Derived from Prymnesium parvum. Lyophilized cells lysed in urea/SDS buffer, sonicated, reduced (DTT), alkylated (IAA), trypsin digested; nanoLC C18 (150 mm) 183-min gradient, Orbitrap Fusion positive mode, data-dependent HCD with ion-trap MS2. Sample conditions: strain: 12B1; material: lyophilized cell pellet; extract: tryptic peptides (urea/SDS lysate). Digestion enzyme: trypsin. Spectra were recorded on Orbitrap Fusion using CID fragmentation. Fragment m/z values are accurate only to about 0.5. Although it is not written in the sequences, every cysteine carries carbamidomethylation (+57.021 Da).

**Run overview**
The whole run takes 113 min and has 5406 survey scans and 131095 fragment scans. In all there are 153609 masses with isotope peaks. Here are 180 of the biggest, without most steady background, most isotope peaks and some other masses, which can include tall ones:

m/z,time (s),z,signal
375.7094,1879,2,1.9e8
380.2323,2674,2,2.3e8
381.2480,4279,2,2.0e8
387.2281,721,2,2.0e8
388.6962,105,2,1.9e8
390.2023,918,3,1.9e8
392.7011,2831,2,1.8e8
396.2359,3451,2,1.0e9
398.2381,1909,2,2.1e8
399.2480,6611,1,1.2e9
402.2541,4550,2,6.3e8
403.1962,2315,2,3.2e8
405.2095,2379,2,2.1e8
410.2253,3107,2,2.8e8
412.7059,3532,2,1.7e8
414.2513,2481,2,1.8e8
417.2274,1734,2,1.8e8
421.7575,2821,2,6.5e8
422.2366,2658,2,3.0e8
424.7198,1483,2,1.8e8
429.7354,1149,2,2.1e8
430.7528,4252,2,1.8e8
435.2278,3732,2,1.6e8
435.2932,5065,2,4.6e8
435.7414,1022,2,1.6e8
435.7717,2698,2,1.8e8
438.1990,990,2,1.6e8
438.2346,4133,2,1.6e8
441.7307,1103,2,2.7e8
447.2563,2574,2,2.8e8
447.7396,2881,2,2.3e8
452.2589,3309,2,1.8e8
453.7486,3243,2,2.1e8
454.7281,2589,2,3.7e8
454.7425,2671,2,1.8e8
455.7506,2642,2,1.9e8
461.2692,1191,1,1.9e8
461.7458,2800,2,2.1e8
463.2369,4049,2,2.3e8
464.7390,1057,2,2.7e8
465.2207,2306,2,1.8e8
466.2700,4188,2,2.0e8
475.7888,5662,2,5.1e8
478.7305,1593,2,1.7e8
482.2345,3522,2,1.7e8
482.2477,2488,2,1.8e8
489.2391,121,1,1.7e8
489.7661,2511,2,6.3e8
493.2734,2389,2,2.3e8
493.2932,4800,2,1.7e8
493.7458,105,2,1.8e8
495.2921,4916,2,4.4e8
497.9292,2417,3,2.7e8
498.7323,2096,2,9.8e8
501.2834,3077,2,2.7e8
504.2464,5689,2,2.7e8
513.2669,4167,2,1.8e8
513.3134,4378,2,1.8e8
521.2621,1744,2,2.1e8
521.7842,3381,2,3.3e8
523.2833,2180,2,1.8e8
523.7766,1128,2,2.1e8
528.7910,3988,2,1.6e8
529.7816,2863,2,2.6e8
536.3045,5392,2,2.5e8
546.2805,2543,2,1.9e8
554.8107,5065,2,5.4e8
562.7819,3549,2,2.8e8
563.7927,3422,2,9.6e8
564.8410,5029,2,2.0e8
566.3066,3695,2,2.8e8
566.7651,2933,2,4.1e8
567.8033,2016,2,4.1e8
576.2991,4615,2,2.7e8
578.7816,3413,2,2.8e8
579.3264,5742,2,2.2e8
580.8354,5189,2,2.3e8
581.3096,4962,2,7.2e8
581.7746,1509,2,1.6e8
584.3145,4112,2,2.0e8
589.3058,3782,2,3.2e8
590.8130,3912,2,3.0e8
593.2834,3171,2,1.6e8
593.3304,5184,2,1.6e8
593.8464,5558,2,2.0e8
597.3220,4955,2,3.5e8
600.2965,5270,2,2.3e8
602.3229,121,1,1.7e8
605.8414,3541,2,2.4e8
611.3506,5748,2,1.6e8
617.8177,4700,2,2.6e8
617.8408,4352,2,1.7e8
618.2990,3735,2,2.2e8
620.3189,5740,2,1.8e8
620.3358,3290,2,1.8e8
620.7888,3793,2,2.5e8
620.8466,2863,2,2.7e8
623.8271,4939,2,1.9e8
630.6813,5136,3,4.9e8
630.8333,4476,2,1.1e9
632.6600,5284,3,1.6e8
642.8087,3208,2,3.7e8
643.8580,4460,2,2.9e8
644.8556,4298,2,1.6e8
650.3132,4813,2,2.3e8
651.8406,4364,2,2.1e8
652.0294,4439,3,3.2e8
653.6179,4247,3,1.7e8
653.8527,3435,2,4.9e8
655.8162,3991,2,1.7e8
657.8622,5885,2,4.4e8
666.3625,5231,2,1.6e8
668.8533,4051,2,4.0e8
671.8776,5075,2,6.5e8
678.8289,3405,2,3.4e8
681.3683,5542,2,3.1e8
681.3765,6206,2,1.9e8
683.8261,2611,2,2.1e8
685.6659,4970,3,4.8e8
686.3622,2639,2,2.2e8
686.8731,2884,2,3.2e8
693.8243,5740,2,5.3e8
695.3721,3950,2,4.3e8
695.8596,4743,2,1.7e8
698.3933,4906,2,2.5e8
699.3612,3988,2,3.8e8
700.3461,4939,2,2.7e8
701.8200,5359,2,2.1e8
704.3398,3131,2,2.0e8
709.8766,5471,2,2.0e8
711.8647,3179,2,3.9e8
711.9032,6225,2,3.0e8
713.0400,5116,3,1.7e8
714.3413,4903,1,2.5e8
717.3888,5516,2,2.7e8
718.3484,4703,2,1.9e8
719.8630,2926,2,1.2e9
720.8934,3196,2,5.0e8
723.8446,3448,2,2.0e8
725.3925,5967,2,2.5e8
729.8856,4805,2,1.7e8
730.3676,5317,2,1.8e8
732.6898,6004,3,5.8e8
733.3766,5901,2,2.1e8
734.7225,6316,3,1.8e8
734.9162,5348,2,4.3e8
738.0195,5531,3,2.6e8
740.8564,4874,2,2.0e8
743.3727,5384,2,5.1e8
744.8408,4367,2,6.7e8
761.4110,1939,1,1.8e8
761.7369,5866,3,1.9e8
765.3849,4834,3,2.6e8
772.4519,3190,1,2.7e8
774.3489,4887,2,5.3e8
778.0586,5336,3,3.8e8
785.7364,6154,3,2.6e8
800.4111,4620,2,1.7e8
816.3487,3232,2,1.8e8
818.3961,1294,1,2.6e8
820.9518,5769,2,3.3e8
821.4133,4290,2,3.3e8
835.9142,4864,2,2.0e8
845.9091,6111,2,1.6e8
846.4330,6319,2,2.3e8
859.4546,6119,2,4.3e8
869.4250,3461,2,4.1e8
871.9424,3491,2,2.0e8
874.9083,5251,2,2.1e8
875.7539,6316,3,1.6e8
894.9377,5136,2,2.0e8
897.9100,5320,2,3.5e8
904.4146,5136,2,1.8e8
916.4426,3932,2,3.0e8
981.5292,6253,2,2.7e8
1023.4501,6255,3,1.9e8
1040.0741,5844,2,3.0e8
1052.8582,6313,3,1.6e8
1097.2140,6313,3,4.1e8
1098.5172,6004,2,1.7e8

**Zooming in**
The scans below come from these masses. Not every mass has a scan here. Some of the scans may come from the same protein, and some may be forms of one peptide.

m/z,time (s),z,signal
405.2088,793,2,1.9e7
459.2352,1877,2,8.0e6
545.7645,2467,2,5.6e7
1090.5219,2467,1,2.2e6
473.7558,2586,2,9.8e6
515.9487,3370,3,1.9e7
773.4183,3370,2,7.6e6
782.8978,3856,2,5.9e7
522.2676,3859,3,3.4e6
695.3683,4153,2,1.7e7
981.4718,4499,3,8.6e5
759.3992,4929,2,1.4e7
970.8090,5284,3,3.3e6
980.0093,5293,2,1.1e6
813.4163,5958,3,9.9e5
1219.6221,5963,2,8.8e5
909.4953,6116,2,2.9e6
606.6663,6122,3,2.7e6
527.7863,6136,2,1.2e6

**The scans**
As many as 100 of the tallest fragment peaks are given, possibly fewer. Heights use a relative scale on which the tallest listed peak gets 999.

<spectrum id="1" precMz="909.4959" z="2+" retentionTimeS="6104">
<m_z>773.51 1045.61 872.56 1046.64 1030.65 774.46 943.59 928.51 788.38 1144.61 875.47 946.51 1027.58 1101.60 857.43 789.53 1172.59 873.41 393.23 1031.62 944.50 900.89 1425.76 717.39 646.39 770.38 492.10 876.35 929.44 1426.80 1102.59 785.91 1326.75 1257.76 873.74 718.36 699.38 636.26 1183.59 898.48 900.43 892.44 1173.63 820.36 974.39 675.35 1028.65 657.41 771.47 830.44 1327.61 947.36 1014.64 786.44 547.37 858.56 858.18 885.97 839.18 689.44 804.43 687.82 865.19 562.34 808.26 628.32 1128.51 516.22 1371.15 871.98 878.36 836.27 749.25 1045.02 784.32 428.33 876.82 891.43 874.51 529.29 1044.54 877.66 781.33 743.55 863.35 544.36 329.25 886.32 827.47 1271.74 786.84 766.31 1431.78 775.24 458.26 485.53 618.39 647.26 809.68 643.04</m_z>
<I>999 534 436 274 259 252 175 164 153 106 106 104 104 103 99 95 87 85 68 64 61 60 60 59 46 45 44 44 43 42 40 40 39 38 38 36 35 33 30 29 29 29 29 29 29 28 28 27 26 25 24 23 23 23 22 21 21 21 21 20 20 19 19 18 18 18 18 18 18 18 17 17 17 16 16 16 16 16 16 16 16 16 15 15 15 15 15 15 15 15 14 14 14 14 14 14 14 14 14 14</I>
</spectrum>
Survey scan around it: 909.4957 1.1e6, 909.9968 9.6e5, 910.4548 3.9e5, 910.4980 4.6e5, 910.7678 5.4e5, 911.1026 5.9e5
Peptide: FAVASAVAASAVPALVM[+15.9949]AR (confidence 99%)
From: Large ribosomal subunit protein uL4 C-terminal domain-containing protein (AB1Y20_014226, A0AB34IED7)
Peaks accounted for:
- 773.51: y7
- 1045.61: b12
- 872.56: y8
- 1046.64: b12 isotope
- 1030.65: y10
- 774.46: y7 isotope
- 943.59: y9
- 928.51: b11-H2O
- 788.38: b9
- 875.47: b10
- 946.51: b11
- 1027.58: b12-H2O
- 1101.60: y11
- 857.43: b10-H2O
- 789.53: b9 isotope
- 1172.59: y12
- 873.41: y8 isotope
- 393.23: y3
- 1031.62: y10 isotope
- 944.50: y9 isotope
- 1425.76: b16
- 717.39: b8
- 646.39: b7
- 770.38: b9-H2O
- 876.35: b10 isotope
- 929.44: b11-H2O isotope
- 1426.80: b16 isotope
- 1102.59: y11 isotope
- 1326.75: b15
- 699.38: b8-H2O
- 1173.63: y12 isotope
- 1028.65: b12-H2O isotope
- 771.47: b9-H2O isotope
- 1327.61: b15 isotope
- 947.36: b11 isotope
- 547.37: b6
- 689.44: a8
- 647.26: b7 isotope

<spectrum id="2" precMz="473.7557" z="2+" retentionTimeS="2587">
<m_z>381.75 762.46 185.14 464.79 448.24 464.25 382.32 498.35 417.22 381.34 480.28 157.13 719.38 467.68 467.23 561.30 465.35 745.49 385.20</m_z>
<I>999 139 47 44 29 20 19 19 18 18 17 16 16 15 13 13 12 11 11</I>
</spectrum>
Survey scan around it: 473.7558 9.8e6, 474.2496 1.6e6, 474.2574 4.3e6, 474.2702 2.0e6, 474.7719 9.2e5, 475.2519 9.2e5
Peptide: IAPNASAFR (confidence 90%)
From: CBS domain-containing protein (AB1Y20_022594, A0AB34JGP7)
Peaks accounted for:
- 381.75: y7 2+
- 762.46: y7
- 185.14: b2
- 464.79: parent-H2O 2+

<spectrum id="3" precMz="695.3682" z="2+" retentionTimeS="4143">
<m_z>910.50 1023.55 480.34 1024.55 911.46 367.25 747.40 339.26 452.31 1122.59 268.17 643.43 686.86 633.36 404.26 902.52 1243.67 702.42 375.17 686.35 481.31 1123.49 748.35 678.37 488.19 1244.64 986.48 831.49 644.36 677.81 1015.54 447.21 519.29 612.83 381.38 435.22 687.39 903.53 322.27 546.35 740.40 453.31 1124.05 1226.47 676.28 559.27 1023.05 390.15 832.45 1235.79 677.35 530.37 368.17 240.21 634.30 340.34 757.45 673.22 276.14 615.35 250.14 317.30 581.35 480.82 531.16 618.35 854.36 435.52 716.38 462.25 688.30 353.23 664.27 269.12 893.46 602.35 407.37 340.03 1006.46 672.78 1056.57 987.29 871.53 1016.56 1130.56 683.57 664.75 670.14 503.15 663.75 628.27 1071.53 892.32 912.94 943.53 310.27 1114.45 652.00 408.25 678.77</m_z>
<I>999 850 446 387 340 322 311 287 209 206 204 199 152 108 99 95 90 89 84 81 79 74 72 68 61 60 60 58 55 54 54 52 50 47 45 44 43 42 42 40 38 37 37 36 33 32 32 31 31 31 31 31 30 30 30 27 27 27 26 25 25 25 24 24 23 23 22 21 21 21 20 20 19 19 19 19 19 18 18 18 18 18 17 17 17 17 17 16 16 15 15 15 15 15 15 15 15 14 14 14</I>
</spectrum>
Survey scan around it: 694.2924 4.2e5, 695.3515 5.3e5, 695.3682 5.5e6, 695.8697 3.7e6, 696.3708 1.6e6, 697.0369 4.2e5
Peptide: GPLVIYNNDSGIK (confidence 99%)
From: Large ribosomal subunit protein uL4 C-terminal domain-containing protein (AB1Y20_014226, A0AB34IED7)
Peaks accounted for:
- 910.50: y8
- 1023.55: y9
- 480.34: b5
- 1024.55: y9 isotope
- 911.46: y8 isotope
- 367.25: b4
- 747.40: y7
- 339.26: a4
- 452.31: a5
- 1122.59: y10
- 268.17: b3
- 643.43: b6
- 633.36: y6
- 404.26: y4
- 1243.67: b12
- 686.35: parent-H2O 2+
- 1123.49: y10 isotope
- 748.35: y7 isotope
- 1244.64: b12 isotope
- 986.48: b9
- 644.36: b6 isotope
- 519.29: y5
- 740.40: b7-NH3
- 1235.79: y11
- 368.17: b4 isotope
- 240.21: a3
- 634.30: y6 isotope
- 757.45: b7
- 615.35: y6-H2O
- 250.14: b3-H2O
- 618.35: y11 2+
- 462.25: b5-H2O
- 987.29: b9 isotope
- 871.53: b8
- 1130.56: b11

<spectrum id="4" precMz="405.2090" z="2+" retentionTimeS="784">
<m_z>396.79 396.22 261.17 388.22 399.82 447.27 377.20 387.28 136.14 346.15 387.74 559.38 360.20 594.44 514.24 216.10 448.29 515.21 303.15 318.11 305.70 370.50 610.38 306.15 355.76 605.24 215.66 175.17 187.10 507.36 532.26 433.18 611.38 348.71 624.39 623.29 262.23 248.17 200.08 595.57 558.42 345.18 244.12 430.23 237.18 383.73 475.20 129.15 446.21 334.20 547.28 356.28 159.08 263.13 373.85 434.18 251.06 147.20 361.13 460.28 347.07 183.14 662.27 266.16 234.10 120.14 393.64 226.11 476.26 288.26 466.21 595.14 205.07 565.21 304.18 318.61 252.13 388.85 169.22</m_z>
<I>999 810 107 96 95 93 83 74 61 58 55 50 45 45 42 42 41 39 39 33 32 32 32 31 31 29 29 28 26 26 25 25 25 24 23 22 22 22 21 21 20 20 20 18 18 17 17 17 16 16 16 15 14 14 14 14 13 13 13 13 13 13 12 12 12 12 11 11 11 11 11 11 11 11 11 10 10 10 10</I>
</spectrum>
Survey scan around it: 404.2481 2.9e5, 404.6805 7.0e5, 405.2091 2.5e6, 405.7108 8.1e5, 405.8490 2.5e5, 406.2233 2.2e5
Peptide: QAYSVNK (confidence 99%)
From: Large ribosomal subunit protein uL4 C-terminal domain-containing protein (AB1Y20_014226, A0AB34IED7)
Peaks accounted for:
- 396.22: parent-H2O 2+
- 261.17: y2
- 447.27: y4
- 136.14: immonium Y
- 346.15: b3-NH3
- 360.20: y3
- 610.38: y5
- 532.26: b5-NH3
- 433.18: b4-NH3
- 200.08: b2
- 361.13: y3 isotope

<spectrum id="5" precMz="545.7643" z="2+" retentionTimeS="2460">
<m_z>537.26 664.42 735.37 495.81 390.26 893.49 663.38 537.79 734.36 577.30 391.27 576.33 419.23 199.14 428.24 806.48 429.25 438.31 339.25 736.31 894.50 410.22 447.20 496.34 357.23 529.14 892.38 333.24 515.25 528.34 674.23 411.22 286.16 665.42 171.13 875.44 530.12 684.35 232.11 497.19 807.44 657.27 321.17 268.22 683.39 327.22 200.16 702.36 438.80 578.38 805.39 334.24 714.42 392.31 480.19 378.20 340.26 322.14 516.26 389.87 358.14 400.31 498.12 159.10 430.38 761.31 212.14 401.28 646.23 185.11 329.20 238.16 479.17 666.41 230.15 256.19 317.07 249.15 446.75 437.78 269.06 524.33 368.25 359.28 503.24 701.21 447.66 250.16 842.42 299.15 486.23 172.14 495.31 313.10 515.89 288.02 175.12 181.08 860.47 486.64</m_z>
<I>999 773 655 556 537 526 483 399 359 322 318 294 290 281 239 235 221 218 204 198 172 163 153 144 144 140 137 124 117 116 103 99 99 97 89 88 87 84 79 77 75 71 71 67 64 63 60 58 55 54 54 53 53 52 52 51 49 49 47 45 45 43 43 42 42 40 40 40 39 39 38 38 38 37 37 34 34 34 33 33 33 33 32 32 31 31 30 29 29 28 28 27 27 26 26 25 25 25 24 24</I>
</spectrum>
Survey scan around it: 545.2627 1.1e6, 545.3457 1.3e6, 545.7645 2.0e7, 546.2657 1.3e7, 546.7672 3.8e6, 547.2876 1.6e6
Peptide: TPSAASWGTGR (confidence 99%)
From: Large ribosomal subunit protein uL4 C-terminal domain-containing protein (AB1Y20_014226, A0AB34IED7)
Peaks accounted for:
- 537.26: parent-H2O 2+
- 390.26: y4
- 663.38: y6
- 734.36: y7
- 576.33: y5
- 199.14: b2
- 428.24: b5
- 339.25: b4-H2O
- 410.22: b5-H2O
- 447.20: y9 2+
- 357.23: b4
- 892.38: y9
- 333.24: y3
- 515.25: b6
- 286.16: b3
- 171.13: a2
- 875.44: y9-NH3
- 232.11: y2
- 268.22: b3-H2O
- 683.39: b7-H2O
- 805.39: y8
- 358.14: b4 isotope
- 159.10: immonium W
- 329.20: a4
- 175.12: y1
- 181.08: b2-H2O

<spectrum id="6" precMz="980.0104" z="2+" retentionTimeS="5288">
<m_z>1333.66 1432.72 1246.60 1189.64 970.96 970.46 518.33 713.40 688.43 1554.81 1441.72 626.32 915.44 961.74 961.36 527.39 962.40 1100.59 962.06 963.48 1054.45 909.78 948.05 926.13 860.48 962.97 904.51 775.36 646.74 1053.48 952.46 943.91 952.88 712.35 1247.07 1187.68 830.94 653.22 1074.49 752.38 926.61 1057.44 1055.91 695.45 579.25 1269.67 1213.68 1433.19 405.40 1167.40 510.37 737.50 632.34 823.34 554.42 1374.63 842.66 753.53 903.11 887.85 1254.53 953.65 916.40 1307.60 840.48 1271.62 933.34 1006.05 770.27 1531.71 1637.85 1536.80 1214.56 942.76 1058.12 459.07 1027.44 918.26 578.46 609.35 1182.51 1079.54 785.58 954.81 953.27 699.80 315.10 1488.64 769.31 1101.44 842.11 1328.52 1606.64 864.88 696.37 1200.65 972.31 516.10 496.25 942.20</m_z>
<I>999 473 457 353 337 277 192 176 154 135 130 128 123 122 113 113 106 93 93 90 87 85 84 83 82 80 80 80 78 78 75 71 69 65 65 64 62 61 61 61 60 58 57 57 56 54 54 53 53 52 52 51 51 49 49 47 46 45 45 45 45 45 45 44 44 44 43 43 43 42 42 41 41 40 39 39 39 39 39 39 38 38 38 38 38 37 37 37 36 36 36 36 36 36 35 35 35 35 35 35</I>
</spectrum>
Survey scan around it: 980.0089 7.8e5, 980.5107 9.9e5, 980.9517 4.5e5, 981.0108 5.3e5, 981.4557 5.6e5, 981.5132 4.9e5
Peptide: LNSLVVSGPEGM[+15.9949]AGILTER (confidence 99%)
From: CBS domain-containing protein (AB1Y20_022594, A0AB34JGP7)
Peaks accounted for:
- 1333.66: y13
- 1432.72: y14
- 1246.60: y12
- 1189.64: y11
- 970.96: parent-H2O 2+
- 518.33: y4
- 713.40: b7
- 688.43: y6
- 1554.81: b16
- 1441.72: b15
- 626.32: b6
- 527.39: b5
- 963.48: y9
- 1053.48: b11
- 1074.49: y10-H2O
- 752.38: b8-H2O
- 695.45: b7-H2O
- 510.37: b5-NH3
- 1254.53: b13-NH3
- 1271.62: b13
- 1531.71: y15
- 1637.85: b17-H2O
- 1536.80: b16-H2O
- 609.35: b6-NH3
- 1182.51: b12-H2O
- 315.10: b3
- 1200.65: b12

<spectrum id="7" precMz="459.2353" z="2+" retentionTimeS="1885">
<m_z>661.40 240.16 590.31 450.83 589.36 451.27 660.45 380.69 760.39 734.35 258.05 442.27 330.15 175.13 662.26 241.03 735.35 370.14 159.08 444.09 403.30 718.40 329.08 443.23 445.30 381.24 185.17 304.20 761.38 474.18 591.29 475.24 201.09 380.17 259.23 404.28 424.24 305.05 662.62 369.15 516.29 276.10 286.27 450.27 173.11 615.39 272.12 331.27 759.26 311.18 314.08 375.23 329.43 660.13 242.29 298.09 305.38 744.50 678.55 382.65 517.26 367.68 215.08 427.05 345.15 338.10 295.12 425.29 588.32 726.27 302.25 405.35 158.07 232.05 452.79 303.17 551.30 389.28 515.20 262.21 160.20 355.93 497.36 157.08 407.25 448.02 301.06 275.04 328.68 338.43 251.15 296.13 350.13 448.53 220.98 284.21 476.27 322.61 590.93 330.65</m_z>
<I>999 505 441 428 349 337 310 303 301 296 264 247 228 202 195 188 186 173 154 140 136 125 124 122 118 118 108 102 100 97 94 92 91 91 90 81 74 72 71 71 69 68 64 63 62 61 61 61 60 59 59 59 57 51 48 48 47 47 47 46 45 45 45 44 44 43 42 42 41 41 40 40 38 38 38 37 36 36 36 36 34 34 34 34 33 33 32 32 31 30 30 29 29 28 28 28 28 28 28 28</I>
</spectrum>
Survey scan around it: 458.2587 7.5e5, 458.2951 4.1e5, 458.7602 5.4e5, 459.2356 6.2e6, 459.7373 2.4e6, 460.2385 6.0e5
Peptide: ASVADAVER (confidence 99%)
From: CBS domain-containing protein (AB1Y20_022594, A0AB34JGP7)
Peaks accounted for:
- 240.16: b3-H2O
- 589.36: y5
- 660.45: y6
- 380.69: y7 2+
- 258.05: b3
- 175.13: y1
- 159.08: b2
- 444.09: b5
- 403.30: y3
- 329.08: b4
- 304.20: y2
- 474.18: y4
- 311.18: b4-H2O
- 515.20: b6

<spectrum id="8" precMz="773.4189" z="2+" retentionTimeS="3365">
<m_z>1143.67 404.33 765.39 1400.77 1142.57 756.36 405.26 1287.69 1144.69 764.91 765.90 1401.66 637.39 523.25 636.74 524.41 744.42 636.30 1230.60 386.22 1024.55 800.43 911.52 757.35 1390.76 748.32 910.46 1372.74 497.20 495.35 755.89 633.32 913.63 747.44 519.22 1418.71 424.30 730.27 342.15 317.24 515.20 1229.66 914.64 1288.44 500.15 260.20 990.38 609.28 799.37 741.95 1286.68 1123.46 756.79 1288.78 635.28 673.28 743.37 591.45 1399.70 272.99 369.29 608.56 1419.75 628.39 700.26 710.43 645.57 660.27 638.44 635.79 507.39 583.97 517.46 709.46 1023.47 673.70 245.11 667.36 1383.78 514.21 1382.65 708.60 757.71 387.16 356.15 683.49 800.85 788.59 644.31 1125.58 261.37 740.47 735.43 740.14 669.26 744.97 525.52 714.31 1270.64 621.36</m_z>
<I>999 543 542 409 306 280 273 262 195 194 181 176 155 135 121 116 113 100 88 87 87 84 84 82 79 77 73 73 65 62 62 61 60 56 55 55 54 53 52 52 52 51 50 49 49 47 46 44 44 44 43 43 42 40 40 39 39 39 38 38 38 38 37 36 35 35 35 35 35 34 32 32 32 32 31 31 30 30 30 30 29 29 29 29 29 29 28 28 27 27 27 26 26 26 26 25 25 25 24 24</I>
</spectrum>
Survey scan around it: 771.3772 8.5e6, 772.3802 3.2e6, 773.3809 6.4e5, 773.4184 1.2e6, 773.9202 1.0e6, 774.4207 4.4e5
Against scan 3, the neutral mass is about 156.10 Da heavier. Recurring here: that scan's y4, y5, y6, y7, y8 and y9. Moved by the same mass: that scan's b3 to 424.30 (b4 here), b4 to 523.25 (b5 here), b5 to 636.30 (b6 here), b6 to 799.37 (b7 here), b7 to 913.63 (b8 here).
Peptide: RGPLVIYNNDSGIK (confidence 99%)
From: Large ribosomal subunit protein uL4 C-terminal domain-containing protein (AB1Y20_014226, A0AB34IED7)
Peaks accounted for:
- 404.33: y4
- 765.39: parent-NH3 2+
- 1142.57: b10
- 523.25: b5
- 636.30: b6
- 386.22: y4-H2O
- 910.46: y8
- 1372.74: y13-NH3
- 495.35: a5
- 633.32: y6
- 913.63: b8
- 747.44: y7
- 519.22: y5
- 424.30: b4
- 730.27: y7-NH3
- 317.24: y3
- 1229.66: b11
- 260.20: y2
- 799.37: b7
- 1286.68: b12
- 1399.70: b13
- 1023.47: y9
- 1383.78: b13-NH3 isotope
- 1382.65: b13-NH3
- 1125.58: b10-NH3

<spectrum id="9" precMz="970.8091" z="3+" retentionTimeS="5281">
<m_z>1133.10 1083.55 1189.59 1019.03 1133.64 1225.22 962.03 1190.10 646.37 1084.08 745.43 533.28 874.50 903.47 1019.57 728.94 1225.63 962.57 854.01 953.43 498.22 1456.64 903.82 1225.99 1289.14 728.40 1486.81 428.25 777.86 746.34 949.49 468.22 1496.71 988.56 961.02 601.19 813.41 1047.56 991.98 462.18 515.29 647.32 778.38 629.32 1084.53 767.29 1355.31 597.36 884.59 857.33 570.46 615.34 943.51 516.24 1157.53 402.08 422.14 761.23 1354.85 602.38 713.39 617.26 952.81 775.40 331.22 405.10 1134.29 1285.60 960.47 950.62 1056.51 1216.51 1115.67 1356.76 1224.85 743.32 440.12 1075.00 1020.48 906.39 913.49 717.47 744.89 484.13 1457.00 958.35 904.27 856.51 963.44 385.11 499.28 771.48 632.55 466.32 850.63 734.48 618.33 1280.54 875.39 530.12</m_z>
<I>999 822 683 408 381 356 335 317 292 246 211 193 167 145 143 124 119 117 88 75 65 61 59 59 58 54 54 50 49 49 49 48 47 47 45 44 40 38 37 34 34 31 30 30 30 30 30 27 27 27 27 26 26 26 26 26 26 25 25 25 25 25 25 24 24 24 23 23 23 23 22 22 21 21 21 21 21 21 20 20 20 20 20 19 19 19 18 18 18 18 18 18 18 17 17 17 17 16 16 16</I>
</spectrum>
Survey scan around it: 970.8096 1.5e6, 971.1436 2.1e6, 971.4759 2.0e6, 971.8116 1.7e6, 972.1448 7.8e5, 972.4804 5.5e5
Peptide: AMMQAIVENPSLASTYRPTSVTCVQR (confidence 99%)
From: CBS domain-containing protein (AB1Y20_022594, A0AB34JGP7)
Peaks accounted for:
- 1133.10: y20 2+
- 1083.55: y19 2+
- 1189.59: y21 2+
- 1019.03: y18 2+
- 1225.22: y22 2+
- 962.03: y17 2+
- 646.37: b6
- 745.43: b7
- 533.28: b5
- 874.50: b8
- 903.47: y24 3+
- 854.01: y23-H2O 3+ or b16 2+
- 728.40: b7-NH3
- 746.34: b7 isotope
- 988.56: b9
- 813.41: y14 2+
- 1047.56: y9
- 462.18: b4
- 647.32: b6 isotope
- 629.32: b6-NH3
- 1354.85: y24 2+
- 1285.60: b12
- 1356.76: b13
- 913.49: y16 2+
- 875.39: b8 isotope

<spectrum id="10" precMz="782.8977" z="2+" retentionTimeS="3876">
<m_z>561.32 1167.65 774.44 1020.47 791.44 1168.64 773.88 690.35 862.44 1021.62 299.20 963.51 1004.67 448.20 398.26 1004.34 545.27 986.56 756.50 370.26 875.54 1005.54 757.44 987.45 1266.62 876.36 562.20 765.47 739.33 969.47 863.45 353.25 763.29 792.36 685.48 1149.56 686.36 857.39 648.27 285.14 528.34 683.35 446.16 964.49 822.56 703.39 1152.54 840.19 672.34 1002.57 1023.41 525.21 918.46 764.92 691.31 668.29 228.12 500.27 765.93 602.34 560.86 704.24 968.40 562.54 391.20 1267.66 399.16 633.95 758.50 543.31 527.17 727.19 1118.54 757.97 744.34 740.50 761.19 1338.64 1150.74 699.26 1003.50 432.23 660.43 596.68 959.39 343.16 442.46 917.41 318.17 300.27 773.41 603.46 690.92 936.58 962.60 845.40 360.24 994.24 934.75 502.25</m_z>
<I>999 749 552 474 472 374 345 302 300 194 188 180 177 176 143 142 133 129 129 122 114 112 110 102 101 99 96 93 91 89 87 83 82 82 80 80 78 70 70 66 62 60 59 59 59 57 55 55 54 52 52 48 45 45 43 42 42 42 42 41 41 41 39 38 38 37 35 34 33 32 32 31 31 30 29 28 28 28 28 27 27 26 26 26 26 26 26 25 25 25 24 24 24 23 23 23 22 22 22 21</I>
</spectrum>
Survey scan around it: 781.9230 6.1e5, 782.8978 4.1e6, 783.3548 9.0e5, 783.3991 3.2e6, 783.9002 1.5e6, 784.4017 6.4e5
Peptide: LNAVFGTATEPSTTR (confidence 99%)
From: Large ribosomal subunit protein uL4 C-terminal domain-containing protein (AB1Y20_014226, A0AB34IED7)
Peaks accounted for:
- 561.32: y5
- 1167.65: y11
- 1020.47: y10
- 791.44: y7
- 1168.64: y11 isotope
- 773.88: parent-H2O 2+
- 690.35: y6
- 862.44: y8
- 1021.62: y10 isotope
- 299.20: b3
- 963.51: y9
- 1004.67: b10
- 398.26: b4
- 545.27: b5
- 986.56: b10-H2O
- 756.50: b8-H2O
- 370.26: a4
- 875.54: b9
- 1005.54: b10 isotope
- 1266.62: y12
- 562.20: y5 isotope
- 863.45: y8 isotope
- 792.36: y7 isotope
- 685.48: b7-H2O
- 1149.56: y11-H2O
- 857.39: b9-H2O
- 528.34: b5-NH3
- 964.49: y9 isotope
- 703.39: b7
- 672.34: y6-H2O
- 1002.57: y10-H2O
- 228.12: b2
- 602.34: b6
- 1267.66: y12 isotope
- 399.16: b4 isotope
- 543.31: y5-H2O
- 1150.74: y11-H2O isotope
- 773.41: y7-H2O
- 845.40: y8-NH3
- 360.24: y3-NH3

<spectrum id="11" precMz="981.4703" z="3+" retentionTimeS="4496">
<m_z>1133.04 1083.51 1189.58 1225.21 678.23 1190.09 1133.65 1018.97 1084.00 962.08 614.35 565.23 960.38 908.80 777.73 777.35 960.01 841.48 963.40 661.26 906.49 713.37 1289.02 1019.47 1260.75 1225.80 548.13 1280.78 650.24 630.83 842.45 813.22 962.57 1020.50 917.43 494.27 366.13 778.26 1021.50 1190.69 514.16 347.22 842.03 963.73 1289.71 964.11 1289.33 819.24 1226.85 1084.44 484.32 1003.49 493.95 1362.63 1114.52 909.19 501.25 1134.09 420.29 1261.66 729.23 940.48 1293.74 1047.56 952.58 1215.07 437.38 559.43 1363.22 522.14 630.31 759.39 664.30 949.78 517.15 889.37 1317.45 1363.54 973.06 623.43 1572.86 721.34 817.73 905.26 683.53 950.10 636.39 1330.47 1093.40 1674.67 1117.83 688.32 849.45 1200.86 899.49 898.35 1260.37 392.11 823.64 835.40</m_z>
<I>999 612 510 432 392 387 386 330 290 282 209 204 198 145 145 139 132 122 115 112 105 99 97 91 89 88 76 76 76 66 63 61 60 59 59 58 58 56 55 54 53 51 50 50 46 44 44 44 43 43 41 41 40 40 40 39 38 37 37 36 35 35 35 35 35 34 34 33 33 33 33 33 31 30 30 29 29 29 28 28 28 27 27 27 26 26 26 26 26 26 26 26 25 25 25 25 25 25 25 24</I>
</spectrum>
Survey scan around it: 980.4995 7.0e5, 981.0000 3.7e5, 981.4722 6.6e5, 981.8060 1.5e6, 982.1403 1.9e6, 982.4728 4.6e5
Against scan 9, this peptide measures about 31.98 Da heavier. The peaks in common include that scan's y17 2+, y18 2+, y19 2+, y20 2+, y21 2+ and y22 2+. Shifted by that mass: scan 9's b4 to 494.27, b5 to 565.23, b6 to 678.23, b7 to 777.35, b8 to 906.49.
Peptide: AM[+15.9949]M[+15.9949]QAIVENPSLASTYRPTSVTCVQR (confidence 99%)
From: CBS domain-containing protein (AB1Y20_022594, A0AB34JGP7)
Peaks accounted for:
- 1133.04: y20 2+
- 1083.51: y19 2+
- 1189.58: y21 2+
- 1225.21: y22 2+
- 678.23: b6
- 1018.97: y18 2+
- 962.08: y17 2+
- 565.23: b5
- 908.80: y24 3+
- 777.73: y13 2+
- 777.35: b7
- 661.26: b6-NH3
- 906.49: b8
- 1289.02: y23 2+
- 494.27: b4
- 366.13: b3
- 1003.49: b9-NH3
- 759.39: b7-H2O
- 889.37: b8-NH3
- 849.45: y7

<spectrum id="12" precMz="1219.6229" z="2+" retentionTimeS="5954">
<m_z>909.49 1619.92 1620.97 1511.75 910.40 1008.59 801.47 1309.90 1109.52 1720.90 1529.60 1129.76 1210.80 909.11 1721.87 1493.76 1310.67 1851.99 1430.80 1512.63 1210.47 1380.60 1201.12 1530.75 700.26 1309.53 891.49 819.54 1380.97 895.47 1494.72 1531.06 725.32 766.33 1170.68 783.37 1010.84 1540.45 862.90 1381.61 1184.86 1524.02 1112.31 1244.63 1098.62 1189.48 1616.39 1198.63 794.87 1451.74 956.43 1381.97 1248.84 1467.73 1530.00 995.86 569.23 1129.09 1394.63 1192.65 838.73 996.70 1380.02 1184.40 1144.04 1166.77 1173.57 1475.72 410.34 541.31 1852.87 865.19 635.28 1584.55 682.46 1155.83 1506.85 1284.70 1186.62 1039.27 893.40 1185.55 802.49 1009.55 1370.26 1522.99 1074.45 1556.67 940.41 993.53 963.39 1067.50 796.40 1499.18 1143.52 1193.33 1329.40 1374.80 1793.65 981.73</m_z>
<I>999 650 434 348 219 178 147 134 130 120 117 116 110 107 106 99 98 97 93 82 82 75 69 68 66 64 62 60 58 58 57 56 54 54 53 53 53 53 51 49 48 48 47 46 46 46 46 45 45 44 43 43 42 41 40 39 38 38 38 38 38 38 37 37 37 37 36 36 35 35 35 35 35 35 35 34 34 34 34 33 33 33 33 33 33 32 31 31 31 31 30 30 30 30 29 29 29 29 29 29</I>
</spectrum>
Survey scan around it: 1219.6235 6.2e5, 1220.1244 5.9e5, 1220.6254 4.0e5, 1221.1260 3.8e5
Peptide: TSVADIMTPAAAVTTVPSSYTVQK (confidence 99%)
From: CBS domain-containing protein (AB1Y20_022594, A0AB34JGP7)
Peaks accounted for:
- 909.49: y8
- 1619.92: y16
- 1620.97: y16 isotope
- 1511.75: b16-H2O
- 910.40: y8 isotope
- 1008.59: y9
- 801.47: b8-H2O
- 1309.90: y12
- 1109.52: y10
- 1720.90: y17
- 1529.60: b16
- 1129.76: b12
- 1721.87: y17 isotope
- 1851.99: y18
- 1430.80: b15
- 1512.63: b16-H2O isotope
- 700.26: b7-H2O
- 891.49: y8-H2O
- 819.54: b8
- 725.32: y6
- 1451.74: y14
- 569.23: b6-H2O
- 1192.65: y11-H2O
- 1852.87: y18 isotope
- 802.49: b8-H2O isotope
- 1009.55: y9 isotope

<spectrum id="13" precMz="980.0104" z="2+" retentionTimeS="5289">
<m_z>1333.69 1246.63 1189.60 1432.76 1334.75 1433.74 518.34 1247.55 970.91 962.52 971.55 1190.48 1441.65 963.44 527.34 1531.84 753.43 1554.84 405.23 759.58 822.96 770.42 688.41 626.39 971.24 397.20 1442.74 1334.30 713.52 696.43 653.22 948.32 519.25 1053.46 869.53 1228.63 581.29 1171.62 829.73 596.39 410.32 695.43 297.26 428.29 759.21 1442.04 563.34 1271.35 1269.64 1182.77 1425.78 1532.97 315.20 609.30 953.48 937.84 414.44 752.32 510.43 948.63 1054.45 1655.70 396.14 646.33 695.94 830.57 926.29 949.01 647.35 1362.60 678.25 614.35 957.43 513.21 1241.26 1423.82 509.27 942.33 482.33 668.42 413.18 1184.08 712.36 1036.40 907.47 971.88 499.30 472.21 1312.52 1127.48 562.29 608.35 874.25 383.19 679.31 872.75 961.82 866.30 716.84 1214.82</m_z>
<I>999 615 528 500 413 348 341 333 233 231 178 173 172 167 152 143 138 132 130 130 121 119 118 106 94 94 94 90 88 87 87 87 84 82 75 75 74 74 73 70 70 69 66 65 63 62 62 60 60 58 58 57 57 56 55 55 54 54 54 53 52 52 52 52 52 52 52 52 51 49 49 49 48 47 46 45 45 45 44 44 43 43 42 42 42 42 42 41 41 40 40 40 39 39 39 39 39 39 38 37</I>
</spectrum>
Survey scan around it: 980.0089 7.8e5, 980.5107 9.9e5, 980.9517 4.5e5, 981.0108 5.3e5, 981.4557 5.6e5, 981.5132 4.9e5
The same precursor as scan 6 and at about the same time. The peaks in common include that scan's b16, y4, y6, y11, y12, y13, y14 and y15.
Peptide: LNSLVVSGPEGM[+15.9949]AGILTER (confidence 99%)
From: CBS domain-containing protein (AB1Y20_022594, A0AB34JGP7)
Peaks accounted for:
- 1333.69: y13
- 1246.63: y12
- 1189.60: y11
- 1432.76: y14
- 1433.74: y14 isotope
- 518.34: y4
- 1247.55: y12 isotope
- 970.91: parent-H2O 2+
- 1190.48: y11 isotope
- 1441.65: b15
- 527.34: b5
- 1531.84: y15
- 753.43: b8-NH3
- 1554.84: b16
- 405.23: y3
- 759.58: y7
- 822.96: y16 2+
- 770.42: b8
- 688.41: y6
- 626.39: b6
- 713.52: b7
- 696.43: b7-NH3
- 519.25: y4 isotope
- 1053.46: b11
- 1228.63: y12-H2O
- 1171.62: y11-H2O
- 410.32: b4-H2O
- 695.43: b7-H2O
- 297.26: b3-H2O
- 428.29: b4
- 1532.97: y15 isotope
- 315.20: b3
- 609.30: b6-NH3
- 510.43: b5-NH3
- 1054.45: b11 isotope
- 614.35: y5-NH3
- 1423.82: b15-H2O
- 509.27: b5-H2O
- 482.33: y9 2+
- 499.30: a5
- 608.35: b6-H2O
- 716.84: y14 2+

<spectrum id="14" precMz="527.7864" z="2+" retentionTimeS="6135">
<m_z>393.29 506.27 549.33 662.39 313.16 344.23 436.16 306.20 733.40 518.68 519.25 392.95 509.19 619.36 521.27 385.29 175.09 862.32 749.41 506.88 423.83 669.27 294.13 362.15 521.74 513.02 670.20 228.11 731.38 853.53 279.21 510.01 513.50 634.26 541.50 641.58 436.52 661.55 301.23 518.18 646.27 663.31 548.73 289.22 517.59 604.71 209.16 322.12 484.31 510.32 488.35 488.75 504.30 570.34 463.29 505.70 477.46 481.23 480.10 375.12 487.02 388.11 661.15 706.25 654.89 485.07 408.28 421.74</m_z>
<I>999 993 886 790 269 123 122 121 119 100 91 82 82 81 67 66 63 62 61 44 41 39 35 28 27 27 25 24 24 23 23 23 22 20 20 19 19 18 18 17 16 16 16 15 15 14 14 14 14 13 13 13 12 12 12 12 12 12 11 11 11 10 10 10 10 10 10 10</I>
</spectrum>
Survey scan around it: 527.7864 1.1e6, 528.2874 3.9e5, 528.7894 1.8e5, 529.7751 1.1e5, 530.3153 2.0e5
Peptide: [-17.0265]-QPINIISMR (confidence 99%)
From: CBS domain-containing protein (AB1Y20_022594, A0AB34JGP7)
Peaks accounted for:
- 393.29: y3
- 506.27: y4
- 549.33: b5
- 662.39: b6
- 436.16: b4
- 306.20: y2
- 733.40: y6
- 518.68: parent-H2O 2+
- 619.36: y5
- 521.27: a5
- 175.09: y1
- 749.41: b7
- 423.83: y7 2+
- 294.13: a3
- 731.38: b7-H2O
- 663.31: b6 isotope

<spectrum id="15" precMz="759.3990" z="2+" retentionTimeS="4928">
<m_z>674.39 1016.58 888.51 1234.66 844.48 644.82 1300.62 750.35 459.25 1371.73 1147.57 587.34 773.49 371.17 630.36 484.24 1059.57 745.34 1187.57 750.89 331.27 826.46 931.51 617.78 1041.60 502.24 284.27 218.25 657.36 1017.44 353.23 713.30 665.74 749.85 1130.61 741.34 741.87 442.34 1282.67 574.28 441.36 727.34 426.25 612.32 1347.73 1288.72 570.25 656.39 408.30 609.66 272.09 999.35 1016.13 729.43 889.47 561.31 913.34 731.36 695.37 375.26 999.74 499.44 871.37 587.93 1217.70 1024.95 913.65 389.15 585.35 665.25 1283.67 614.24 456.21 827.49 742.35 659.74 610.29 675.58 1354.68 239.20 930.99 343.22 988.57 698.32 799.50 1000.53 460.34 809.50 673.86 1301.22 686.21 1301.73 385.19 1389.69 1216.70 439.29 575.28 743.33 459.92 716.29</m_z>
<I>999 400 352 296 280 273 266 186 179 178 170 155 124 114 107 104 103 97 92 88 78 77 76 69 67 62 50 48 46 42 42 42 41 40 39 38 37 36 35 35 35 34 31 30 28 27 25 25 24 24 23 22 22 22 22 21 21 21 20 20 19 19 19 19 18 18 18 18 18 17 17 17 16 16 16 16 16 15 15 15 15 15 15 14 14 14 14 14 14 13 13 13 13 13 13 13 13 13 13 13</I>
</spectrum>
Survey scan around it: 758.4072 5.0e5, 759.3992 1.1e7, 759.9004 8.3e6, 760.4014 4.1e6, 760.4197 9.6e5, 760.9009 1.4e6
Peptide: AVLSMQDVSQQIAK (confidence 99%)
From: CBS domain-containing protein (AB1Y20_022594, A0AB34JGP7)
Peaks accounted for:
- 674.39: y6
- 1016.58: y9
- 888.51: y8
- 1234.66: y11
- 844.48: b8
- 1300.62: b12
- 750.35: parent-H2O 2+
- 459.25: y4
- 1371.73: b13
- 1147.57: y10
- 587.34: y5
- 773.49: y7
- 371.17: b4
- 630.36: b6
- 484.24: b5-H2O
- 1059.57: b10
- 745.34: b7
- 1187.57: b11
- 331.27: y3
- 826.46: b8-H2O
- 931.51: b9
- 617.78: y11 2+
- 1041.60: b10-H2O
- 502.24: b5
- 284.27: b3
- 218.25: y2
- 657.36: y6-NH3
- 1017.44: y9 isotope
- 353.23: b4-H2O
- 1130.61: y10-NH3
- 442.34: y4-NH3
- 1282.67: b12-H2O
- 574.28: y10 2+
- 441.36: y4-H2O
- 727.34: b7-H2O
- 612.32: b6-H2O
- 1347.73: y12
- 656.39: y6-H2O
- 889.47: y8 isotope
- 675.58: y6 isotope

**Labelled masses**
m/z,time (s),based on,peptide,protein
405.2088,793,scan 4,QAYSVNK,Large ribosomal subunit protein uL4 C-terminal domain-containing protein (A0AB34IED7)
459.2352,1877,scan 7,ASVADAVER,CBS domain-containing protein (A0AB34JGP7)
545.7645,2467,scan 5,TPSAASWGTGR,Large ribosomal subunit protein uL4 C-terminal domain-containing protein (A0AB34IED7)
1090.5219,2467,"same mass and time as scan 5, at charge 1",TPSAASWGTGR,Large ribosomal subunit protein uL4 C-terminal domain-containing protein (A0AB34IED7)
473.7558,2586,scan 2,IAPNASAFR,CBS domain-containing protein (A0AB34JGP7)
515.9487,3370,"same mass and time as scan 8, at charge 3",RGPLVIYNNDSGIK,Large ribosomal subunit protein uL4 C-terminal domain-containing protein (A0AB34IED7)
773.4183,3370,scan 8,RGPLVIYNNDSGIK,Large ribosomal subunit protein uL4 C-terminal domain-containing protein (A0AB34IED7)
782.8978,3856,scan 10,LNAVFGTATEPSTTR,Large ribosomal subunit protein uL4 C-terminal domain-containing protein (A0AB34IED7)
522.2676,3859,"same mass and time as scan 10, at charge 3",LNAVFGTATEPSTTR,Large ribosomal subunit protein uL4 C-terminal domain-containing protein (A0AB34IED7)
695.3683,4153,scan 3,GPLVIYNNDSGIK,Large ribosomal subunit protein uL4 C-terminal domain-containing protein (A0AB34IED7)
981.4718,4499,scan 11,AM[+15.9949]M[+15.9949]QAIVENPSLASTYRPTSVTCVQR,CBS domain-containing protein (A0AB34JGP7)
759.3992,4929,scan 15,AVLSMQDVSQQIAK,CBS domain-containing protein (A0AB34JGP7)
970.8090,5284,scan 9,AMMQAIVENPSLASTYRPTSVTCVQR,CBS domain-containing protein (A0AB34JGP7)
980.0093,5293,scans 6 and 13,LNSLVVSGPEGM[+15.9949]AGILTER,CBS domain-containing protein (A0AB34JGP7)
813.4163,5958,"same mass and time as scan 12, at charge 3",TSVADIMTPAAAVTTVPSSYTVQK,CBS domain-containing protein (A0AB34JGP7)
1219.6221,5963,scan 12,TSVADIMTPAAAVTTVPSSYTVQK,CBS domain-containing protein (A0AB34JGP7)
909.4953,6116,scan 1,FAVASAVAASAVPALVM[+15.9949]AR,Large ribosomal subunit protein uL4 C-terminal domain-containing protein (A0AB34IED7)
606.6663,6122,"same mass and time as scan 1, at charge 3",FAVASAVAASAVPALVM[+15.9949]AR,Large ribosomal subunit protein uL4 C-terminal domain-containing protein (A0AB34IED7)
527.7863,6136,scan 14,[-17.0265]-QPINIISMR,CBS domain-containing protein (A0AB34JGP7)

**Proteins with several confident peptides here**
- Scans 1, 3, 4, 5, 8 and 10: 6 peptides of Large ribosomal subunit protein uL4 C-terminal domain-containing protein (AB1Y20_014226, A0AB34IED7). These scans cover residues 47-53, 58-68, 119-137, 202-215 and 257-271 of its 378 residues.
- Scans 2, 6, 7, 9, 11, 12, 13, 14 and 15: 7 peptides of CBS domain-containing protein (AB1Y20_022594, A0AB34JGP7). These scans cover residues 26-34, 44-62, 77-100, 123-136, 178-186, 248-273 and 299-307 of its 319 residues.